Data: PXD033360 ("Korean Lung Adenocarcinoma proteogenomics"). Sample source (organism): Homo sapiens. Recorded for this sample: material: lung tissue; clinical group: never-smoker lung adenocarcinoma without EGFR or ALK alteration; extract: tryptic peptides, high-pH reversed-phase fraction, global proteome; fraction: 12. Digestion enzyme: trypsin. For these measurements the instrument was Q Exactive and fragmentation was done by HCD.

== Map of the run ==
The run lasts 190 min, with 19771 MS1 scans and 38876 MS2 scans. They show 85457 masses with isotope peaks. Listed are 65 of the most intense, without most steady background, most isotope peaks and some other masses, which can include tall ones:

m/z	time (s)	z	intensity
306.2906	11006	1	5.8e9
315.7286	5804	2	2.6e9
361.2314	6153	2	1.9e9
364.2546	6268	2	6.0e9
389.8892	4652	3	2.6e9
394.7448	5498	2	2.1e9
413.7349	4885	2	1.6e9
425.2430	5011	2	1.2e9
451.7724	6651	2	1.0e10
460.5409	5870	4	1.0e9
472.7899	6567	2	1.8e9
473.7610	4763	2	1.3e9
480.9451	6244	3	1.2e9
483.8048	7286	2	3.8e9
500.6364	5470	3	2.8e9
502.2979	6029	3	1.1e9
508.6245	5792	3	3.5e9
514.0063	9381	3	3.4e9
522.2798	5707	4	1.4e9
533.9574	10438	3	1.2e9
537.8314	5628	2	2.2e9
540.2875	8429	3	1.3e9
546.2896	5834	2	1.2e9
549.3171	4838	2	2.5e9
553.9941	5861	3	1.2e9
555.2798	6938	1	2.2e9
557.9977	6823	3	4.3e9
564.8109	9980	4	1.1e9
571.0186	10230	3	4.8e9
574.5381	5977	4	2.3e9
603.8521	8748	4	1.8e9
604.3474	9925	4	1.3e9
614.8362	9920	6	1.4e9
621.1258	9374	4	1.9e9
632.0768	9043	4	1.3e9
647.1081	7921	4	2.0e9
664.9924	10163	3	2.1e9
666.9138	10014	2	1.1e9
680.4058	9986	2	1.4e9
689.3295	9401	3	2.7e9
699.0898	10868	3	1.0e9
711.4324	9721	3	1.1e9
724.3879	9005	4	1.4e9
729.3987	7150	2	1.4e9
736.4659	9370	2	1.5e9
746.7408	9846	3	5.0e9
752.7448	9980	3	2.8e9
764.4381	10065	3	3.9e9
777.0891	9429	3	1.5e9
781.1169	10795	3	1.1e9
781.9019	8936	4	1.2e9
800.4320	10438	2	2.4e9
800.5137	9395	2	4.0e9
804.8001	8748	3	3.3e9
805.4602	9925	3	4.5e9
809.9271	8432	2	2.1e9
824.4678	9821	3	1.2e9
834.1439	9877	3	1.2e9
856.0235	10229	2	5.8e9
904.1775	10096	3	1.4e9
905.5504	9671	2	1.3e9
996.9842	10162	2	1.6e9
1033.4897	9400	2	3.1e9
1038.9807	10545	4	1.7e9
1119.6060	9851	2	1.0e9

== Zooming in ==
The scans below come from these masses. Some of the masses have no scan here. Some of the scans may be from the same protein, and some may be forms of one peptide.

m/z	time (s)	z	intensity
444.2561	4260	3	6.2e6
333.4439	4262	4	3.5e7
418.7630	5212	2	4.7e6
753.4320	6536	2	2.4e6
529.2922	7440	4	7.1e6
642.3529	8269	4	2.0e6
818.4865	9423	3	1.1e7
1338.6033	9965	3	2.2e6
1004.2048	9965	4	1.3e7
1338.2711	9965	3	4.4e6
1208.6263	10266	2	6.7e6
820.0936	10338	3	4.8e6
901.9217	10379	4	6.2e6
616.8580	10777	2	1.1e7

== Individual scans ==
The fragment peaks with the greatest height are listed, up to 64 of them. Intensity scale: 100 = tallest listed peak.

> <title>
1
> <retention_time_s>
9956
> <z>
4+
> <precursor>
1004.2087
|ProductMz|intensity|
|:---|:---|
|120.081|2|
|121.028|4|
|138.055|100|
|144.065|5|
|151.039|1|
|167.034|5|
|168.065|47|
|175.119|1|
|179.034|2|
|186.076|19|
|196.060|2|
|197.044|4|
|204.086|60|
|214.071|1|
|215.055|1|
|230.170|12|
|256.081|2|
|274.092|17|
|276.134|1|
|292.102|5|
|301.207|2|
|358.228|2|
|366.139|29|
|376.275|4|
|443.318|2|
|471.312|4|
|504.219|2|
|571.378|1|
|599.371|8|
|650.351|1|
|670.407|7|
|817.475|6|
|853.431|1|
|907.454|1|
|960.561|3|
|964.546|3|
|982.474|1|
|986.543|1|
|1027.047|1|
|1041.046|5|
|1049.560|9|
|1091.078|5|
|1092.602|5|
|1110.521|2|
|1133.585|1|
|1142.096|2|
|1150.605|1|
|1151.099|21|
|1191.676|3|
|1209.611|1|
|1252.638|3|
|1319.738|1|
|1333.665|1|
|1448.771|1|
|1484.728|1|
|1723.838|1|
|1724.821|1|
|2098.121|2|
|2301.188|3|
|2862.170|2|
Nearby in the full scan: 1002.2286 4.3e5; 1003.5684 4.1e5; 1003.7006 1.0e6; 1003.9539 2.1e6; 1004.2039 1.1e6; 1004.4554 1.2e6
Best match: [TMT6plex]-AGLQAFFQVQEC[Carbamidomethyl]N[Glycan:HexNAc4Hex5NeuAc1]K[TMT6plex] with an M+2 precursor
Assignment confidence: probable
Source protein: Ceruloplasmin (CP, P00450)
Assigned peaks: 376.275 y1; 650.351 y3; 907.454 y5; 301.207 b1; 358.228 b2; 471.312 b3; 599.371 b4; 670.407 b5; 817.475 b6; 964.546 b7; 1092.602 b8; 1191.676 b9; 1319.738 b10; 1448.771 b11; 443.318 a3; 571.378 a4; 138.055 HexNAc fragment; 144.065 HexNAc fragment; 168.065 HexNAc-2H2O; 186.076 HexNAc-H2O; 204.086 HexNAc; 274.092 NeuAc-H2O; 292.102 NeuAc; 366.139 HexHexNAc; 1049.560 Y0^2; 1151.099 Y1^2; 1252.638 Y2^2; 1333.665 Y3^2; 2098.121 Y0; 2301.188 Y1; 276.134 int. FQ; 120.081 F immonium; 230.170 whole tag

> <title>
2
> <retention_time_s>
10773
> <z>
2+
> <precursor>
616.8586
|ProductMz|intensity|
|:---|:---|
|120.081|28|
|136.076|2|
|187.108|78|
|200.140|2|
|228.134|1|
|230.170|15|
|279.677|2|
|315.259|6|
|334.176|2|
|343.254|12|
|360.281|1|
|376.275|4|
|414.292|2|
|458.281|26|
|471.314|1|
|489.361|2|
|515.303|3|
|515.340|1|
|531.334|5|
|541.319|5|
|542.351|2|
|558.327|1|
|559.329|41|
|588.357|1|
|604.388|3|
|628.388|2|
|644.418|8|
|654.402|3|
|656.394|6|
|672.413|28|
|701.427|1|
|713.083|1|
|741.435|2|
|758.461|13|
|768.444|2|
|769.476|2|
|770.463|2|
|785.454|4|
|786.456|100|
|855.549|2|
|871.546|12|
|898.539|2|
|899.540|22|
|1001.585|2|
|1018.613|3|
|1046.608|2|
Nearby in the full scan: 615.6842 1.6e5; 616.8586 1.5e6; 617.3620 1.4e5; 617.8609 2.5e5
Best match: [TMT6plex]-IDTINLFPA
Assignment confidence: secure
Source protein: Ceruloplasmin (CP, P00450)
Assigned peaks: 187.108 y2; 334.176 y3; 343.254 b1; 458.281 b2; 559.329 b3; 672.413 b4; 786.456 b5; 899.540 b6; 1046.608 b7; 541.319 b3-18; 654.402 b4-18; 768.444 b5-18; 315.259 a1; 531.334 a3; 644.418 a4; 758.461 a5; 871.546 a6; 1018.613 a7; 200.140 int. IN-28; 228.134 int. IN; 120.081 F immonium; 230.170 whole tag

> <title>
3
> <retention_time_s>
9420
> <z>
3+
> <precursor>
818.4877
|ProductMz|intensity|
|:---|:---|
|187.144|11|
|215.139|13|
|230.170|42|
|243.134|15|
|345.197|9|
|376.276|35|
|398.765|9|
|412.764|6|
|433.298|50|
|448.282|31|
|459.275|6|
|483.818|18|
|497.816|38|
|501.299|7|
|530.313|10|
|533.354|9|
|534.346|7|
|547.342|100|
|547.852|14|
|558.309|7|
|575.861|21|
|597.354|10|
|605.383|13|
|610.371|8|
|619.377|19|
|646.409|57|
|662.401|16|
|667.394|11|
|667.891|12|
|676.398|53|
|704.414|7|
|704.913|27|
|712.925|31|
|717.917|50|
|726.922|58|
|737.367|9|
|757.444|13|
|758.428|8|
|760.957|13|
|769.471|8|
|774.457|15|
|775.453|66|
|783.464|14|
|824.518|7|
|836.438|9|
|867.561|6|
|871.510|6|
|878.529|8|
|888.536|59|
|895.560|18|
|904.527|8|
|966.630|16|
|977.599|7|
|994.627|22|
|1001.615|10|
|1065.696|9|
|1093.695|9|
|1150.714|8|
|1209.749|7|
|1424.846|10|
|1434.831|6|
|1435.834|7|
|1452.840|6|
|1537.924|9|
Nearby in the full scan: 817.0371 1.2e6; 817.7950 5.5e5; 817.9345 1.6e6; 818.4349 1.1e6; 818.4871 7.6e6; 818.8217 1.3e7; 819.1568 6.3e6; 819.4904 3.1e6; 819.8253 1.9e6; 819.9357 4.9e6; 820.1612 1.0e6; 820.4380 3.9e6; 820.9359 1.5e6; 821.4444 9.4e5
Best match: [TMT6plex]-DRLPLAVVGSNTIIEVNGK[TMT6plex]
Assignment confidence: secure
Source protein: Septin-7 (SEPTIN7, Q16181)
Assigned peaks: 376.276 y1; 433.298 y2; 547.342 y3; 646.409 y4; 775.453 y5; 888.536 y6; 1001.615 y7; 345.197 b1; 501.299 b2; 824.518 b5; 412.764 b5^2; 895.560 b6; 448.282 b6^2; 994.627 b7; 497.816 b7^2; 1093.695 b8; 1150.714 b9; 575.861 b9^2; 619.377 b10^2; 676.398 b11^2; 1452.840 b12; 726.922 b12^2; 783.464 b13^2; 904.527 b15^2; 530.313 y3-17; 757.444 y5-18; 758.428 y5-17; 871.510 y6-17; 597.354 b3-17; 878.529 b6-17; 977.599 b7-17; 610.371 b10-18^2; 667.394 b11-18^2; 667.891 b11-17^2; 1434.831 b12-18; 717.917 b12-18^2; 774.457 b13-18^2; 867.561 a6; 966.630 a7; 1065.696 a8; 1424.846 a12; 187.144 int. TI-28; 215.139 int. TI; 243.134 int. IE; 230.170 whole tag; 1435.834 b12-18+i

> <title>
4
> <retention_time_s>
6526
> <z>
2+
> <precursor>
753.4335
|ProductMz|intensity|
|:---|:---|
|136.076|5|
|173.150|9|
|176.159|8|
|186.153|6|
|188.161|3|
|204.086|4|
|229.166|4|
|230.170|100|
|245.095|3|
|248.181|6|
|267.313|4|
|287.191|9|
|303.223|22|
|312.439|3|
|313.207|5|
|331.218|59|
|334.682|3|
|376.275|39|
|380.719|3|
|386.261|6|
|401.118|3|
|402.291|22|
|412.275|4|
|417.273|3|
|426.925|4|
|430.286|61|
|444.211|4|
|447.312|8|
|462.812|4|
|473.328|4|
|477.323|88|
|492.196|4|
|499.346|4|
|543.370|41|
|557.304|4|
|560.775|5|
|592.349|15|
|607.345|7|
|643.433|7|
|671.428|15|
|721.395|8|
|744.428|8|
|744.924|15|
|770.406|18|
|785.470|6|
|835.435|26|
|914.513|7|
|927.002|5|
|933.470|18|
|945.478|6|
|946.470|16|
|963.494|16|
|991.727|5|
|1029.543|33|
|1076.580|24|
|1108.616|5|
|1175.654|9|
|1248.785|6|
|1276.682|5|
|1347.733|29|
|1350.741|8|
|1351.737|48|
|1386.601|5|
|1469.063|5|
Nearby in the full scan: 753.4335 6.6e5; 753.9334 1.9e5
Best match: [TMT6plex]-TVLQNEDTK[TMT6plex]
Assignment confidence: secure
Source protein: Ceruloplasmin (CP, P00450)
Assigned peaks: 376.275 y1; 477.323 y2; 592.349 y3; 721.395 y4; 835.435 y5; 963.494 y6; 1076.580 y7; 1175.654 y8; 331.218 b1; 430.286 b2; 543.370 b3; 671.428 b4; 785.470 b5; 914.513 b6; 1029.543 b7; 945.478 y6-18; 946.470 y6-17; 412.275 b2-18; 303.223 a1; 402.291 a2; 643.433 a4; 744.428 precursor-18^2; 744.924 precursor-17^2; 230.170 whole tag

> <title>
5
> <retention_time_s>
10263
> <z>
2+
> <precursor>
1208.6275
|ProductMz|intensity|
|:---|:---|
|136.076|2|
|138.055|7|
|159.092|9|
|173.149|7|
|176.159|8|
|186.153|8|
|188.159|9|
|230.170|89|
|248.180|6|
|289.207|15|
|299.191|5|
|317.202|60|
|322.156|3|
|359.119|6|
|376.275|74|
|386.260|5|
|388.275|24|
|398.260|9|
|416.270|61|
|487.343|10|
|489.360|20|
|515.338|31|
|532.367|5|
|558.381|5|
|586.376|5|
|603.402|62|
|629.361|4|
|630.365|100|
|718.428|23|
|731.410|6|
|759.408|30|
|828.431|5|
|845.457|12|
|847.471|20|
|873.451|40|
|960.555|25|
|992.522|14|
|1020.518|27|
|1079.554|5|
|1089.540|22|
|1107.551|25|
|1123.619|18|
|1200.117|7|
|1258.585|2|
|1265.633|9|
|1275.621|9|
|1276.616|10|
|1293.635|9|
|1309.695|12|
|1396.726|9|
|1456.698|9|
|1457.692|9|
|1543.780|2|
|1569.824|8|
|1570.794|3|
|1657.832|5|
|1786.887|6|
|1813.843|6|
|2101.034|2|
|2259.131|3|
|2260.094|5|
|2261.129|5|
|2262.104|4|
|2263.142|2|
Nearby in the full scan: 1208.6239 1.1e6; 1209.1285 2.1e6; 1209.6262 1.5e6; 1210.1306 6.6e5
Best match: [TMT6plex]-SVVDENFSWYLEDNIK[TMT6plex]
Assignment confidence: secure
Source protein: Ceruloplasmin (CP, P00450)
Assigned peaks: 376.275 y1; 489.360 y2; 603.402 y3; 718.428 y4; 847.471 y5; 960.555 y6; 1123.619 y7; 1309.695 y8; 1396.726 y9; 1657.832 y11; 1786.887 y12; 317.202 b1; 416.270 b2; 515.338 b3; 630.365 b4; 759.408 b5; 873.451 b6; 1020.518 b7; 1107.551 b8; 1293.635 b9; 1456.698 b10; 1813.843 b13; 586.376 y3-17; 398.260 b2-18; 1089.540 b8-18; 1275.621 b9-18; 289.207 a1; 388.275 a2; 487.343 a3; 731.410 a5; 845.457 a6; 992.522 a7; 1079.554 a8; 1265.633 a9; 1200.117 precursor-17^2; 359.119 int. DEN; 136.076 Y immonium; 159.092 W immonium; 230.170 whole tag; 1276.616 b9-18+i; 1457.692 b10+i

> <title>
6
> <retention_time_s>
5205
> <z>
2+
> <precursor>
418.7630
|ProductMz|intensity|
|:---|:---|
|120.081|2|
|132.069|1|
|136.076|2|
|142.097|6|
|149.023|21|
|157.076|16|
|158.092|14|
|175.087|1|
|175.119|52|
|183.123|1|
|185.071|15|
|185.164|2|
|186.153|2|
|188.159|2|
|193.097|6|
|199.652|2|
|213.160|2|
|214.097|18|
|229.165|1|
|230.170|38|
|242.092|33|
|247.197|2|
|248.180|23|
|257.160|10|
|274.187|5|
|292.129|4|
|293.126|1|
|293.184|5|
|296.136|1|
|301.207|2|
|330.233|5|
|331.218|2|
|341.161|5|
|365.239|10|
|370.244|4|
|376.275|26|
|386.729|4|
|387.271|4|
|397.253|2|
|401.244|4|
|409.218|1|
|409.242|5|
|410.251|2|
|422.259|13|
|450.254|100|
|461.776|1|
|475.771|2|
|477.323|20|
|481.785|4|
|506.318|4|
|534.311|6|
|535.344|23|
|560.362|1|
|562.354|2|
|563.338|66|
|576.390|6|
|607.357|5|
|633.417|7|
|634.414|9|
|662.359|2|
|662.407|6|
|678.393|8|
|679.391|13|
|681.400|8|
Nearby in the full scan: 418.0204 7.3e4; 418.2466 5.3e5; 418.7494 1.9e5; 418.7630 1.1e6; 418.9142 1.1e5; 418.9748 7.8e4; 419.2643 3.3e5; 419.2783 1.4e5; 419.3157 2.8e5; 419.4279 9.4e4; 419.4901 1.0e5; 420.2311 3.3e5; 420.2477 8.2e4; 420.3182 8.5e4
Best match: unidentified

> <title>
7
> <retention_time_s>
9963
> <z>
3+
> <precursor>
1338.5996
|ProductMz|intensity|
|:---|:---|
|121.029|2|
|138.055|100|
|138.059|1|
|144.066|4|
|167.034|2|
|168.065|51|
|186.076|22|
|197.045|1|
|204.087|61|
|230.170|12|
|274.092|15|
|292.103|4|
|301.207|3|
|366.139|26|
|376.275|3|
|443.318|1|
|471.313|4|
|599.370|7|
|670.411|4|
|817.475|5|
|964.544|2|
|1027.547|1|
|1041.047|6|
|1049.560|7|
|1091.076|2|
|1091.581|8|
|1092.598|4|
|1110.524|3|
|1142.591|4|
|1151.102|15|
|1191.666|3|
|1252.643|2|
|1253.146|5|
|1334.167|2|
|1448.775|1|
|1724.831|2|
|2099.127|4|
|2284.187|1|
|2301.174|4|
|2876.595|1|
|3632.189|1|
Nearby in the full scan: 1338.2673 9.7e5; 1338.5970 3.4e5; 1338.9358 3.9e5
Best match: [TMT6plex]-AGLQAFFQVQEC[Carbamidomethyl]N[Glycan:HexNAc4Hex5NeuAc1]K[TMT6plex] with an M+2 precursor
Assignment confidence: probable
Source protein: Ceruloplasmin (CP, P00450)
Assigned peaks: 376.275 y1; 301.207 b1; 471.313 b3; 599.370 b4; 670.411 b5; 817.475 b6; 964.544 b7; 1092.598 b8; 1191.666 b9; 1448.775 b11; 443.318 a3; 138.055 HexNAc fragment; 144.066 HexNAc fragment; 168.065 HexNAc-2H2O; 186.076 HexNAc-H2O; 204.087 HexNAc; 274.092 NeuAc-H2O; 292.103 NeuAc; 366.139 HexHexNAc; 1049.560 Y0^2; 1151.102 Y1^2; 1252.643 Y2^2; 2301.174 Y1; 230.170 whole tag; 1253.146 Y2^2+i

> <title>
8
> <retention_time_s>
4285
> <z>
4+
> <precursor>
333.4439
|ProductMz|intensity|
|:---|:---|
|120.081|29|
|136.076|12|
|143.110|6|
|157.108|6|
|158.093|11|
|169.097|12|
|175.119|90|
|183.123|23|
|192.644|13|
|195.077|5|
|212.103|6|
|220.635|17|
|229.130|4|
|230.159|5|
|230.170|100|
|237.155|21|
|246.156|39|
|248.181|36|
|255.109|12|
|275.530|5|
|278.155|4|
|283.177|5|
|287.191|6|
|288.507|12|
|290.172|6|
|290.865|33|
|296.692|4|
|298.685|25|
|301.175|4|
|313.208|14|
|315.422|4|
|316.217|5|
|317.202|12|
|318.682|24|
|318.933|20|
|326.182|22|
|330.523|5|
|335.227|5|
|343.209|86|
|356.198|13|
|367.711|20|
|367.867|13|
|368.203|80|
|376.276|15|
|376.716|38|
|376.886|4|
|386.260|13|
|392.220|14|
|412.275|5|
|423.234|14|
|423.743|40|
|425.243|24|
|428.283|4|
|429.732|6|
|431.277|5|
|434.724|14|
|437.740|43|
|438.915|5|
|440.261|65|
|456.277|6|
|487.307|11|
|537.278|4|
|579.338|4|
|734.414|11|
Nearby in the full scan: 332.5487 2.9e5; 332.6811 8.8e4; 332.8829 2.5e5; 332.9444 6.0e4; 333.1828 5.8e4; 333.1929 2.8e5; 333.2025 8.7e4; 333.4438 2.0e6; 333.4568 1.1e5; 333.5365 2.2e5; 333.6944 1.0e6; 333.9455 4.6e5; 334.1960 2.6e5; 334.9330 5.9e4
Best match: [TMT6plex]-SRFDRPPAR
Assignment confidence: secure
Source protein: Serine/arginine-rich splicing factor 7 (SRSF7, Q16629)
Assigned peaks: 175.119 y1; 246.156 y2; 343.209 y3; 440.261 y4; 220.635 y4^2; 298.685 y5^2; 356.198 y6^2; 429.732 y7^2; 317.202 b1; 237.155 b2^2; 368.203 b4^2; 157.108 y1-18; 158.093 y1-17; 229.130 y2-17; 326.182 y3-17; 423.234 y4-17; 579.338 y5-17; 290.172 y5-17^2; 456.277 b2-17; 437.740 b5-17^2; 169.097 int. PA; 120.081 F immonium; 230.170 whole tag

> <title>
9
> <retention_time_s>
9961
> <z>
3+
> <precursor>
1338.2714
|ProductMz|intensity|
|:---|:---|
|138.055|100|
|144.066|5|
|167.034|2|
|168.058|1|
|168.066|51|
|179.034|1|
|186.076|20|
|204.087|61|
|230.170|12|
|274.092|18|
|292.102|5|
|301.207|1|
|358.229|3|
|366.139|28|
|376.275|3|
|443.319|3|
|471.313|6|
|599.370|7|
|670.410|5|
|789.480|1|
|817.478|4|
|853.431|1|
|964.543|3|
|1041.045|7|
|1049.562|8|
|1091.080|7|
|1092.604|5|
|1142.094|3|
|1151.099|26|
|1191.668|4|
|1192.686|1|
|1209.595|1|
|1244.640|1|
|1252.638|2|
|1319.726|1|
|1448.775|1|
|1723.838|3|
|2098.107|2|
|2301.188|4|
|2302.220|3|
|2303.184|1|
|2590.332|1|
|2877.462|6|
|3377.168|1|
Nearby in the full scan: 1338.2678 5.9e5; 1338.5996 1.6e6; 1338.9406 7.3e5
Best match: [TMT6plex]-AGLQAFFQVQEC[Carbamidomethyl]N[Glycan:HexNAc4Hex5NeuAc1]K[TMT6plex] with an M+1 precursor
Assignment confidence: probable
Source protein: Ceruloplasmin (CP, P00450)
Assigned peaks: 376.275 y1; 301.207 b1; 358.229 b2; 471.313 b3; 599.370 b4; 670.410 b5; 817.478 b6; 964.543 b7; 1092.604 b8; 1191.668 b9; 1319.726 b10; 1448.775 b11; 443.319 a3; 789.480 a6; 138.055 HexNAc fragment; 144.066 HexNAc fragment; 168.066 HexNAc-2H2O; 186.076 HexNAc-H2O; 204.087 HexNAc; 274.092 NeuAc-H2O; 292.102 NeuAc; 366.139 HexHexNAc; 1049.562 Y0^2; 1151.099 Y1^2; 1252.638 Y2^2; 2098.107 Y0; 2301.188 Y1; 230.170 whole tag

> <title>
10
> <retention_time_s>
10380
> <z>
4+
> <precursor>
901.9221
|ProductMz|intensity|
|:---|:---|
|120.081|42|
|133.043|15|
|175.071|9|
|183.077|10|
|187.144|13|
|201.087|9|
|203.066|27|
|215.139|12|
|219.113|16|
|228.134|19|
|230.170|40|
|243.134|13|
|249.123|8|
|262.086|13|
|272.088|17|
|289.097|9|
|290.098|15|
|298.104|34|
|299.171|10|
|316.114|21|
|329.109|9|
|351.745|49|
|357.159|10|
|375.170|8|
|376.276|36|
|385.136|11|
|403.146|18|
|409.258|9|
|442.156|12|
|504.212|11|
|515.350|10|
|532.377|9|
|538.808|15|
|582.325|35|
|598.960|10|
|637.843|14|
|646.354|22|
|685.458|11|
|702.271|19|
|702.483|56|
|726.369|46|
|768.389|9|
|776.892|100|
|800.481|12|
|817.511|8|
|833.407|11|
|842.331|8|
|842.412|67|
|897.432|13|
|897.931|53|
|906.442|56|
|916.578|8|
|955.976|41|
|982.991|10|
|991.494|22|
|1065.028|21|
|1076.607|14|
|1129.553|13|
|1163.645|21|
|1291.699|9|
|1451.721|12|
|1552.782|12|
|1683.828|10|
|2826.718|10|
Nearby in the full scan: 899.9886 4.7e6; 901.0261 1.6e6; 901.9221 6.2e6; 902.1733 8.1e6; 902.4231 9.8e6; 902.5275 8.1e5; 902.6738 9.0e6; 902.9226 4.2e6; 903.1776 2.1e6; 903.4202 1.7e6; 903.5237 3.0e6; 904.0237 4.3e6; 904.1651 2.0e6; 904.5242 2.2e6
Best match: [Acetyl]-ASDSGNQGTLC[Carbamidomethyl]TLEFAVQMTC[Carbamidomethyl]QSC[Carbamidomethyl]VDAVRK[TMT6plex]
Assignment confidence: secure
Source protein: Copper chaperone for superoxide dismutase (CCS, O14618)
Assigned peaks: 376.276 y1; 532.377 y2; 702.483 y4; 351.745 y4^2; 817.511 y5; 409.258 y5^2; 916.578 y6; 1076.607 y7; 538.808 y7^2; 1163.645 y8; 582.325 y8^2; 1291.699 y9; 646.354 y9^2; 1451.721 y10; 726.369 y10^2; 1552.782 y11; 776.892 y11^2; 1683.828 y12; 842.412 y12^2; 906.442 y13^2; 955.976 y14^2; 991.494 y15^2; 1065.028 y16^2; 1129.553 y17^2; 201.087 b2; 316.114 b3; 403.146 b4; 702.271 b7; 515.350 y2-17; 685.458 y4-17; 800.481 y5-17; 637.843 y9-17^2; 833.407 y12-18^2; 897.931 y13-17^2; 982.991 y15-17^2; 183.077 b2-18; 298.104 b3-18; 385.136 b4-18; 442.156 b5-18; 842.331 b9-18; 175.071 int. SD-28; 187.144 int. TL-28; 203.066 int. SD; 215.139 int. TL; 219.113 int. FA; 228.134 int. VQ; 243.134 int. LE; 262.086 int. C[Carbamidomethyl]T; 272.088 int. SDS-18; 289.097 int. C[Carbamidomethyl]Q; 290.098 int. SDS; 299.171 int. AVQ; 357.159 int. TLC[Carbamidomethyl]-18; 375.170 int. TLC[Carbamidomethyl]; 504.212 int. C[Carbamidomethyl]TLE; 120.081 F immonium; 133.043 C(cam) immonium; 230.170 whole tag

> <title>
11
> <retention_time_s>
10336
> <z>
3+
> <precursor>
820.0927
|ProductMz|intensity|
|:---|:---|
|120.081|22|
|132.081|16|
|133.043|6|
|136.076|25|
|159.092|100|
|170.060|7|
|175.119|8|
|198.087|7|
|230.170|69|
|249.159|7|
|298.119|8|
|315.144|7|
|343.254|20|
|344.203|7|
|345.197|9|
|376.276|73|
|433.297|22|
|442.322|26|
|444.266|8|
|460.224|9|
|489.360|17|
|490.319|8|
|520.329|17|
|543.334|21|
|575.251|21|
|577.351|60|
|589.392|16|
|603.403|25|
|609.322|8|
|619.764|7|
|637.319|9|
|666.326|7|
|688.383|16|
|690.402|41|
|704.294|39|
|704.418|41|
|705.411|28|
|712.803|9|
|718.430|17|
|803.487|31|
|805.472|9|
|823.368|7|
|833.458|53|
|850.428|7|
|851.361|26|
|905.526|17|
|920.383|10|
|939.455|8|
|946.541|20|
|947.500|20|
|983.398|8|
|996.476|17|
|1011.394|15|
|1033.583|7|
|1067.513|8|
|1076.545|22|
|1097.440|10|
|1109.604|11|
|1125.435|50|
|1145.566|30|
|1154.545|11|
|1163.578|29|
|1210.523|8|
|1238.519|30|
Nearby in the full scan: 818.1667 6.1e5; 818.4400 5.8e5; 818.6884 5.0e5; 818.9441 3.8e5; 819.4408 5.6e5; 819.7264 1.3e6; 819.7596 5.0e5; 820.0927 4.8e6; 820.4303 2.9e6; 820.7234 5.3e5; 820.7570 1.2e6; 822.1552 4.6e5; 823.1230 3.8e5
Best match: [TMT6plex]-LVFDENESWYLDDNIK[TMT6plex]
Assignment confidence: secure
Source protein: Ceruloplasmin (CP, P00450)
Assigned peaks: 376.276 y1; 489.360 y2; 603.403 y3; 718.430 y4; 946.541 y6; 1109.604 y7; 343.254 b1; 442.322 b2; 589.392 b3; 704.418 b4; 833.458 b5; 947.500 b6; 1076.545 b7; 1163.578 b8; 1145.566 b8-18; 120.081 F immonium; 136.076 Y immonium; 159.092 W immonium; 230.170 whole tag

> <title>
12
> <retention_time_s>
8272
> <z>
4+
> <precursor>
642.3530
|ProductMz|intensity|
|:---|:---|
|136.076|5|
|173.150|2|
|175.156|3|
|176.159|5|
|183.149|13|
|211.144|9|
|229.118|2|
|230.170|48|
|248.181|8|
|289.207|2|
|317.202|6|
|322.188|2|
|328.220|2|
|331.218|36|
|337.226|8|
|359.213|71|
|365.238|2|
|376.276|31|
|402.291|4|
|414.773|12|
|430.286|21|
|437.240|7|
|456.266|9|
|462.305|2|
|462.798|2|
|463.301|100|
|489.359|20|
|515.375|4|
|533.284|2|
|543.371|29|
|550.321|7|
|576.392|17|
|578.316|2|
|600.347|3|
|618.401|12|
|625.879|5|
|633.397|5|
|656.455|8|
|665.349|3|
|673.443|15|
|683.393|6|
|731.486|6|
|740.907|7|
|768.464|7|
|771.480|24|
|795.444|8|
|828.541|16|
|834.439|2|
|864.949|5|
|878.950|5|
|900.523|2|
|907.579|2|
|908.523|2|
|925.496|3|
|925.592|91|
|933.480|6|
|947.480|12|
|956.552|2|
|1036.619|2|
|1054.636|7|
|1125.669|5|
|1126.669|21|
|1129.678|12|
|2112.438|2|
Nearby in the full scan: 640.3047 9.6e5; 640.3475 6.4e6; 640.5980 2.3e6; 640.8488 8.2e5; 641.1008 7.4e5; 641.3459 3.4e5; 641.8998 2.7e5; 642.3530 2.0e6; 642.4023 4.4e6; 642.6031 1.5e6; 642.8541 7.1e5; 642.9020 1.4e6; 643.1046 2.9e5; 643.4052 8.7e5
Best match: [TMT6plex]-SLIIDEGEDDLGRGGHPLSK[TMT6plex]
Assignment confidence: secure
Source protein: Copper chaperone for superoxide dismutase (CCS, O14618)
Assigned peaks: 376.276 y1; 576.392 y3; 673.443 y4; 337.226 y4^2; 625.879 y10^2; 683.393 y11^2; 740.907 y12^2; 317.202 b1; 430.286 b2; 543.371 b3; 656.455 b4; 771.480 b5; 900.523 b6; 878.950 b15^2; 947.480 b16^2; 328.220 y4-18^2; 289.207 a1; 402.291 a2; 515.375 a3; 230.170 whole tag
Likely interfering peptide: [TMT6plex]-EPPLELK[TMT6plex] (2+, m/z 642.40): 456.266 b2; 489.359 y2; 618.401 y3; 731.486 y4; 795.444 b5; 828.541 y5; 908.523 b6; 925.592 y6

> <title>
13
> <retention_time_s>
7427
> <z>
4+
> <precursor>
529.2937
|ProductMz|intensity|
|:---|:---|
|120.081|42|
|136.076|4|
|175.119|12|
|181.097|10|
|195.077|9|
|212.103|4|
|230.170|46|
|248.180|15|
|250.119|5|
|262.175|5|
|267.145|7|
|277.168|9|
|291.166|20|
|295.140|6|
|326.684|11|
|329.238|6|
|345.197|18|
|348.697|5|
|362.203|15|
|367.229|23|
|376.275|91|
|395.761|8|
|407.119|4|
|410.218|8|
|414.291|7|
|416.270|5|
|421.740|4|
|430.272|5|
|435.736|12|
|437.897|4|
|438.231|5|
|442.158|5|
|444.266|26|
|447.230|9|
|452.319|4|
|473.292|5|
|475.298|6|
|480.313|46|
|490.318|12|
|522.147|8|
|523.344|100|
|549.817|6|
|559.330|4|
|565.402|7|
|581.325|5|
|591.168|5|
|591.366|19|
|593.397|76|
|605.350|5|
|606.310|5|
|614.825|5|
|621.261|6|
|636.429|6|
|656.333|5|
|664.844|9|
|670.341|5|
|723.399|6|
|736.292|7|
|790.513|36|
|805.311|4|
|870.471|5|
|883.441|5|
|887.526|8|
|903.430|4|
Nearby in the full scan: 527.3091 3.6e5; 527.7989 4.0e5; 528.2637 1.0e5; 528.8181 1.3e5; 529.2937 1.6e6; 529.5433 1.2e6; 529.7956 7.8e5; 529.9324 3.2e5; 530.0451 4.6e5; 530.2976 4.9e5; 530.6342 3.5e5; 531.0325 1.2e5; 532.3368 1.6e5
Best match: [TMT6plex]-DVHAAFFHGQALTNK[TMT6plex]
Assignment confidence: secure
Source protein: Ceruloplasmin (CP, P00450)
Assigned peaks: 376.275 y1; 490.318 y2; 591.366 y3; 345.197 b1; 444.266 b2; 581.325 b3; 291.166 b3^2; 326.684 b4^2; 723.399 b5; 362.203 b5^2; 870.471 b6; 435.736 b6^2; 606.310 b9^2; 670.341 b10^2; 447.230 b10^3; 473.292 y2-17; 416.270 a2; 120.081 F immonium; 230.170 whole tag

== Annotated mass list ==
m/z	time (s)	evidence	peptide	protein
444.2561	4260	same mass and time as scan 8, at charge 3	[TMT6plex]-SRFDRPPAR	SRSF7
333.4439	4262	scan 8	[TMT6plex]-SRFDRPPAR	SRSF7
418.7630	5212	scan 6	unassigned	-
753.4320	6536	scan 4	[TMT6plex]-TVLQNEDTK[TMT6plex]	CP
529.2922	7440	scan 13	[TMT6plex]-DVHAAFFHGQALTNK[TMT6plex]	CP
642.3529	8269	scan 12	[TMT6plex]-SLIIDEGEDDLGRGGHPLSK[TMT6plex]	CCS
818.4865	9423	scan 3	[TMT6plex]-DRLPLAVVGSNTIIEVNGK[TMT6plex]	SEPTIN7
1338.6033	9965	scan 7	[TMT6plex]-AGLQAFFQVQEC[Carbamidomethyl]N[Glycan:HexNAc4Hex5NeuAc1]K[TMT6plex] with an M+2 precursor	CP
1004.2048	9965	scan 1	[TMT6plex]-AGLQAFFQVQEC[Carbamidomethyl]N[Glycan:HexNAc4Hex5NeuAc1]K[TMT6plex] with an M+2 precursor	CP
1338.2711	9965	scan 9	[TMT6plex]-AGLQAFFQVQEC[Carbamidomethyl]N[Glycan:HexNAc4Hex5NeuAc1]K[TMT6plex] with an M+1 precursor	CP
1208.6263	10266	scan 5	[TMT6plex]-SVVDENFSWYLEDNIK[TMT6plex]	CP
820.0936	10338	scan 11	[TMT6plex]-LVFDENESWYLDDNIK[TMT6plex]	CP
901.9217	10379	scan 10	[Acetyl]-ASDSGNQGTLC[Carbamidomethyl]TLEFAVQMTC[Carbamidomethyl]QSC[Carbamidomethyl]VDAVRK[TMT6plex]	CCS
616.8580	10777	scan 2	[TMT6plex]-IDTINLFPA	CP

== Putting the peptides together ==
- Scans 1, 2, 4, 5, 7, 9, 11 and 13: 6 peptides of Ceruloplasmin (CP, P00450). These scans cover residues 222-237, 293-307, 311-319, 346-359, 921-936 and 1055-1063 of its 1065 residues.
- Scans 10 and 12: 2 peptides of Copper chaperone for superoxide dismutase (CCS, O14618). These scans cover residues 2-31 and 197-216 of its 274 residues.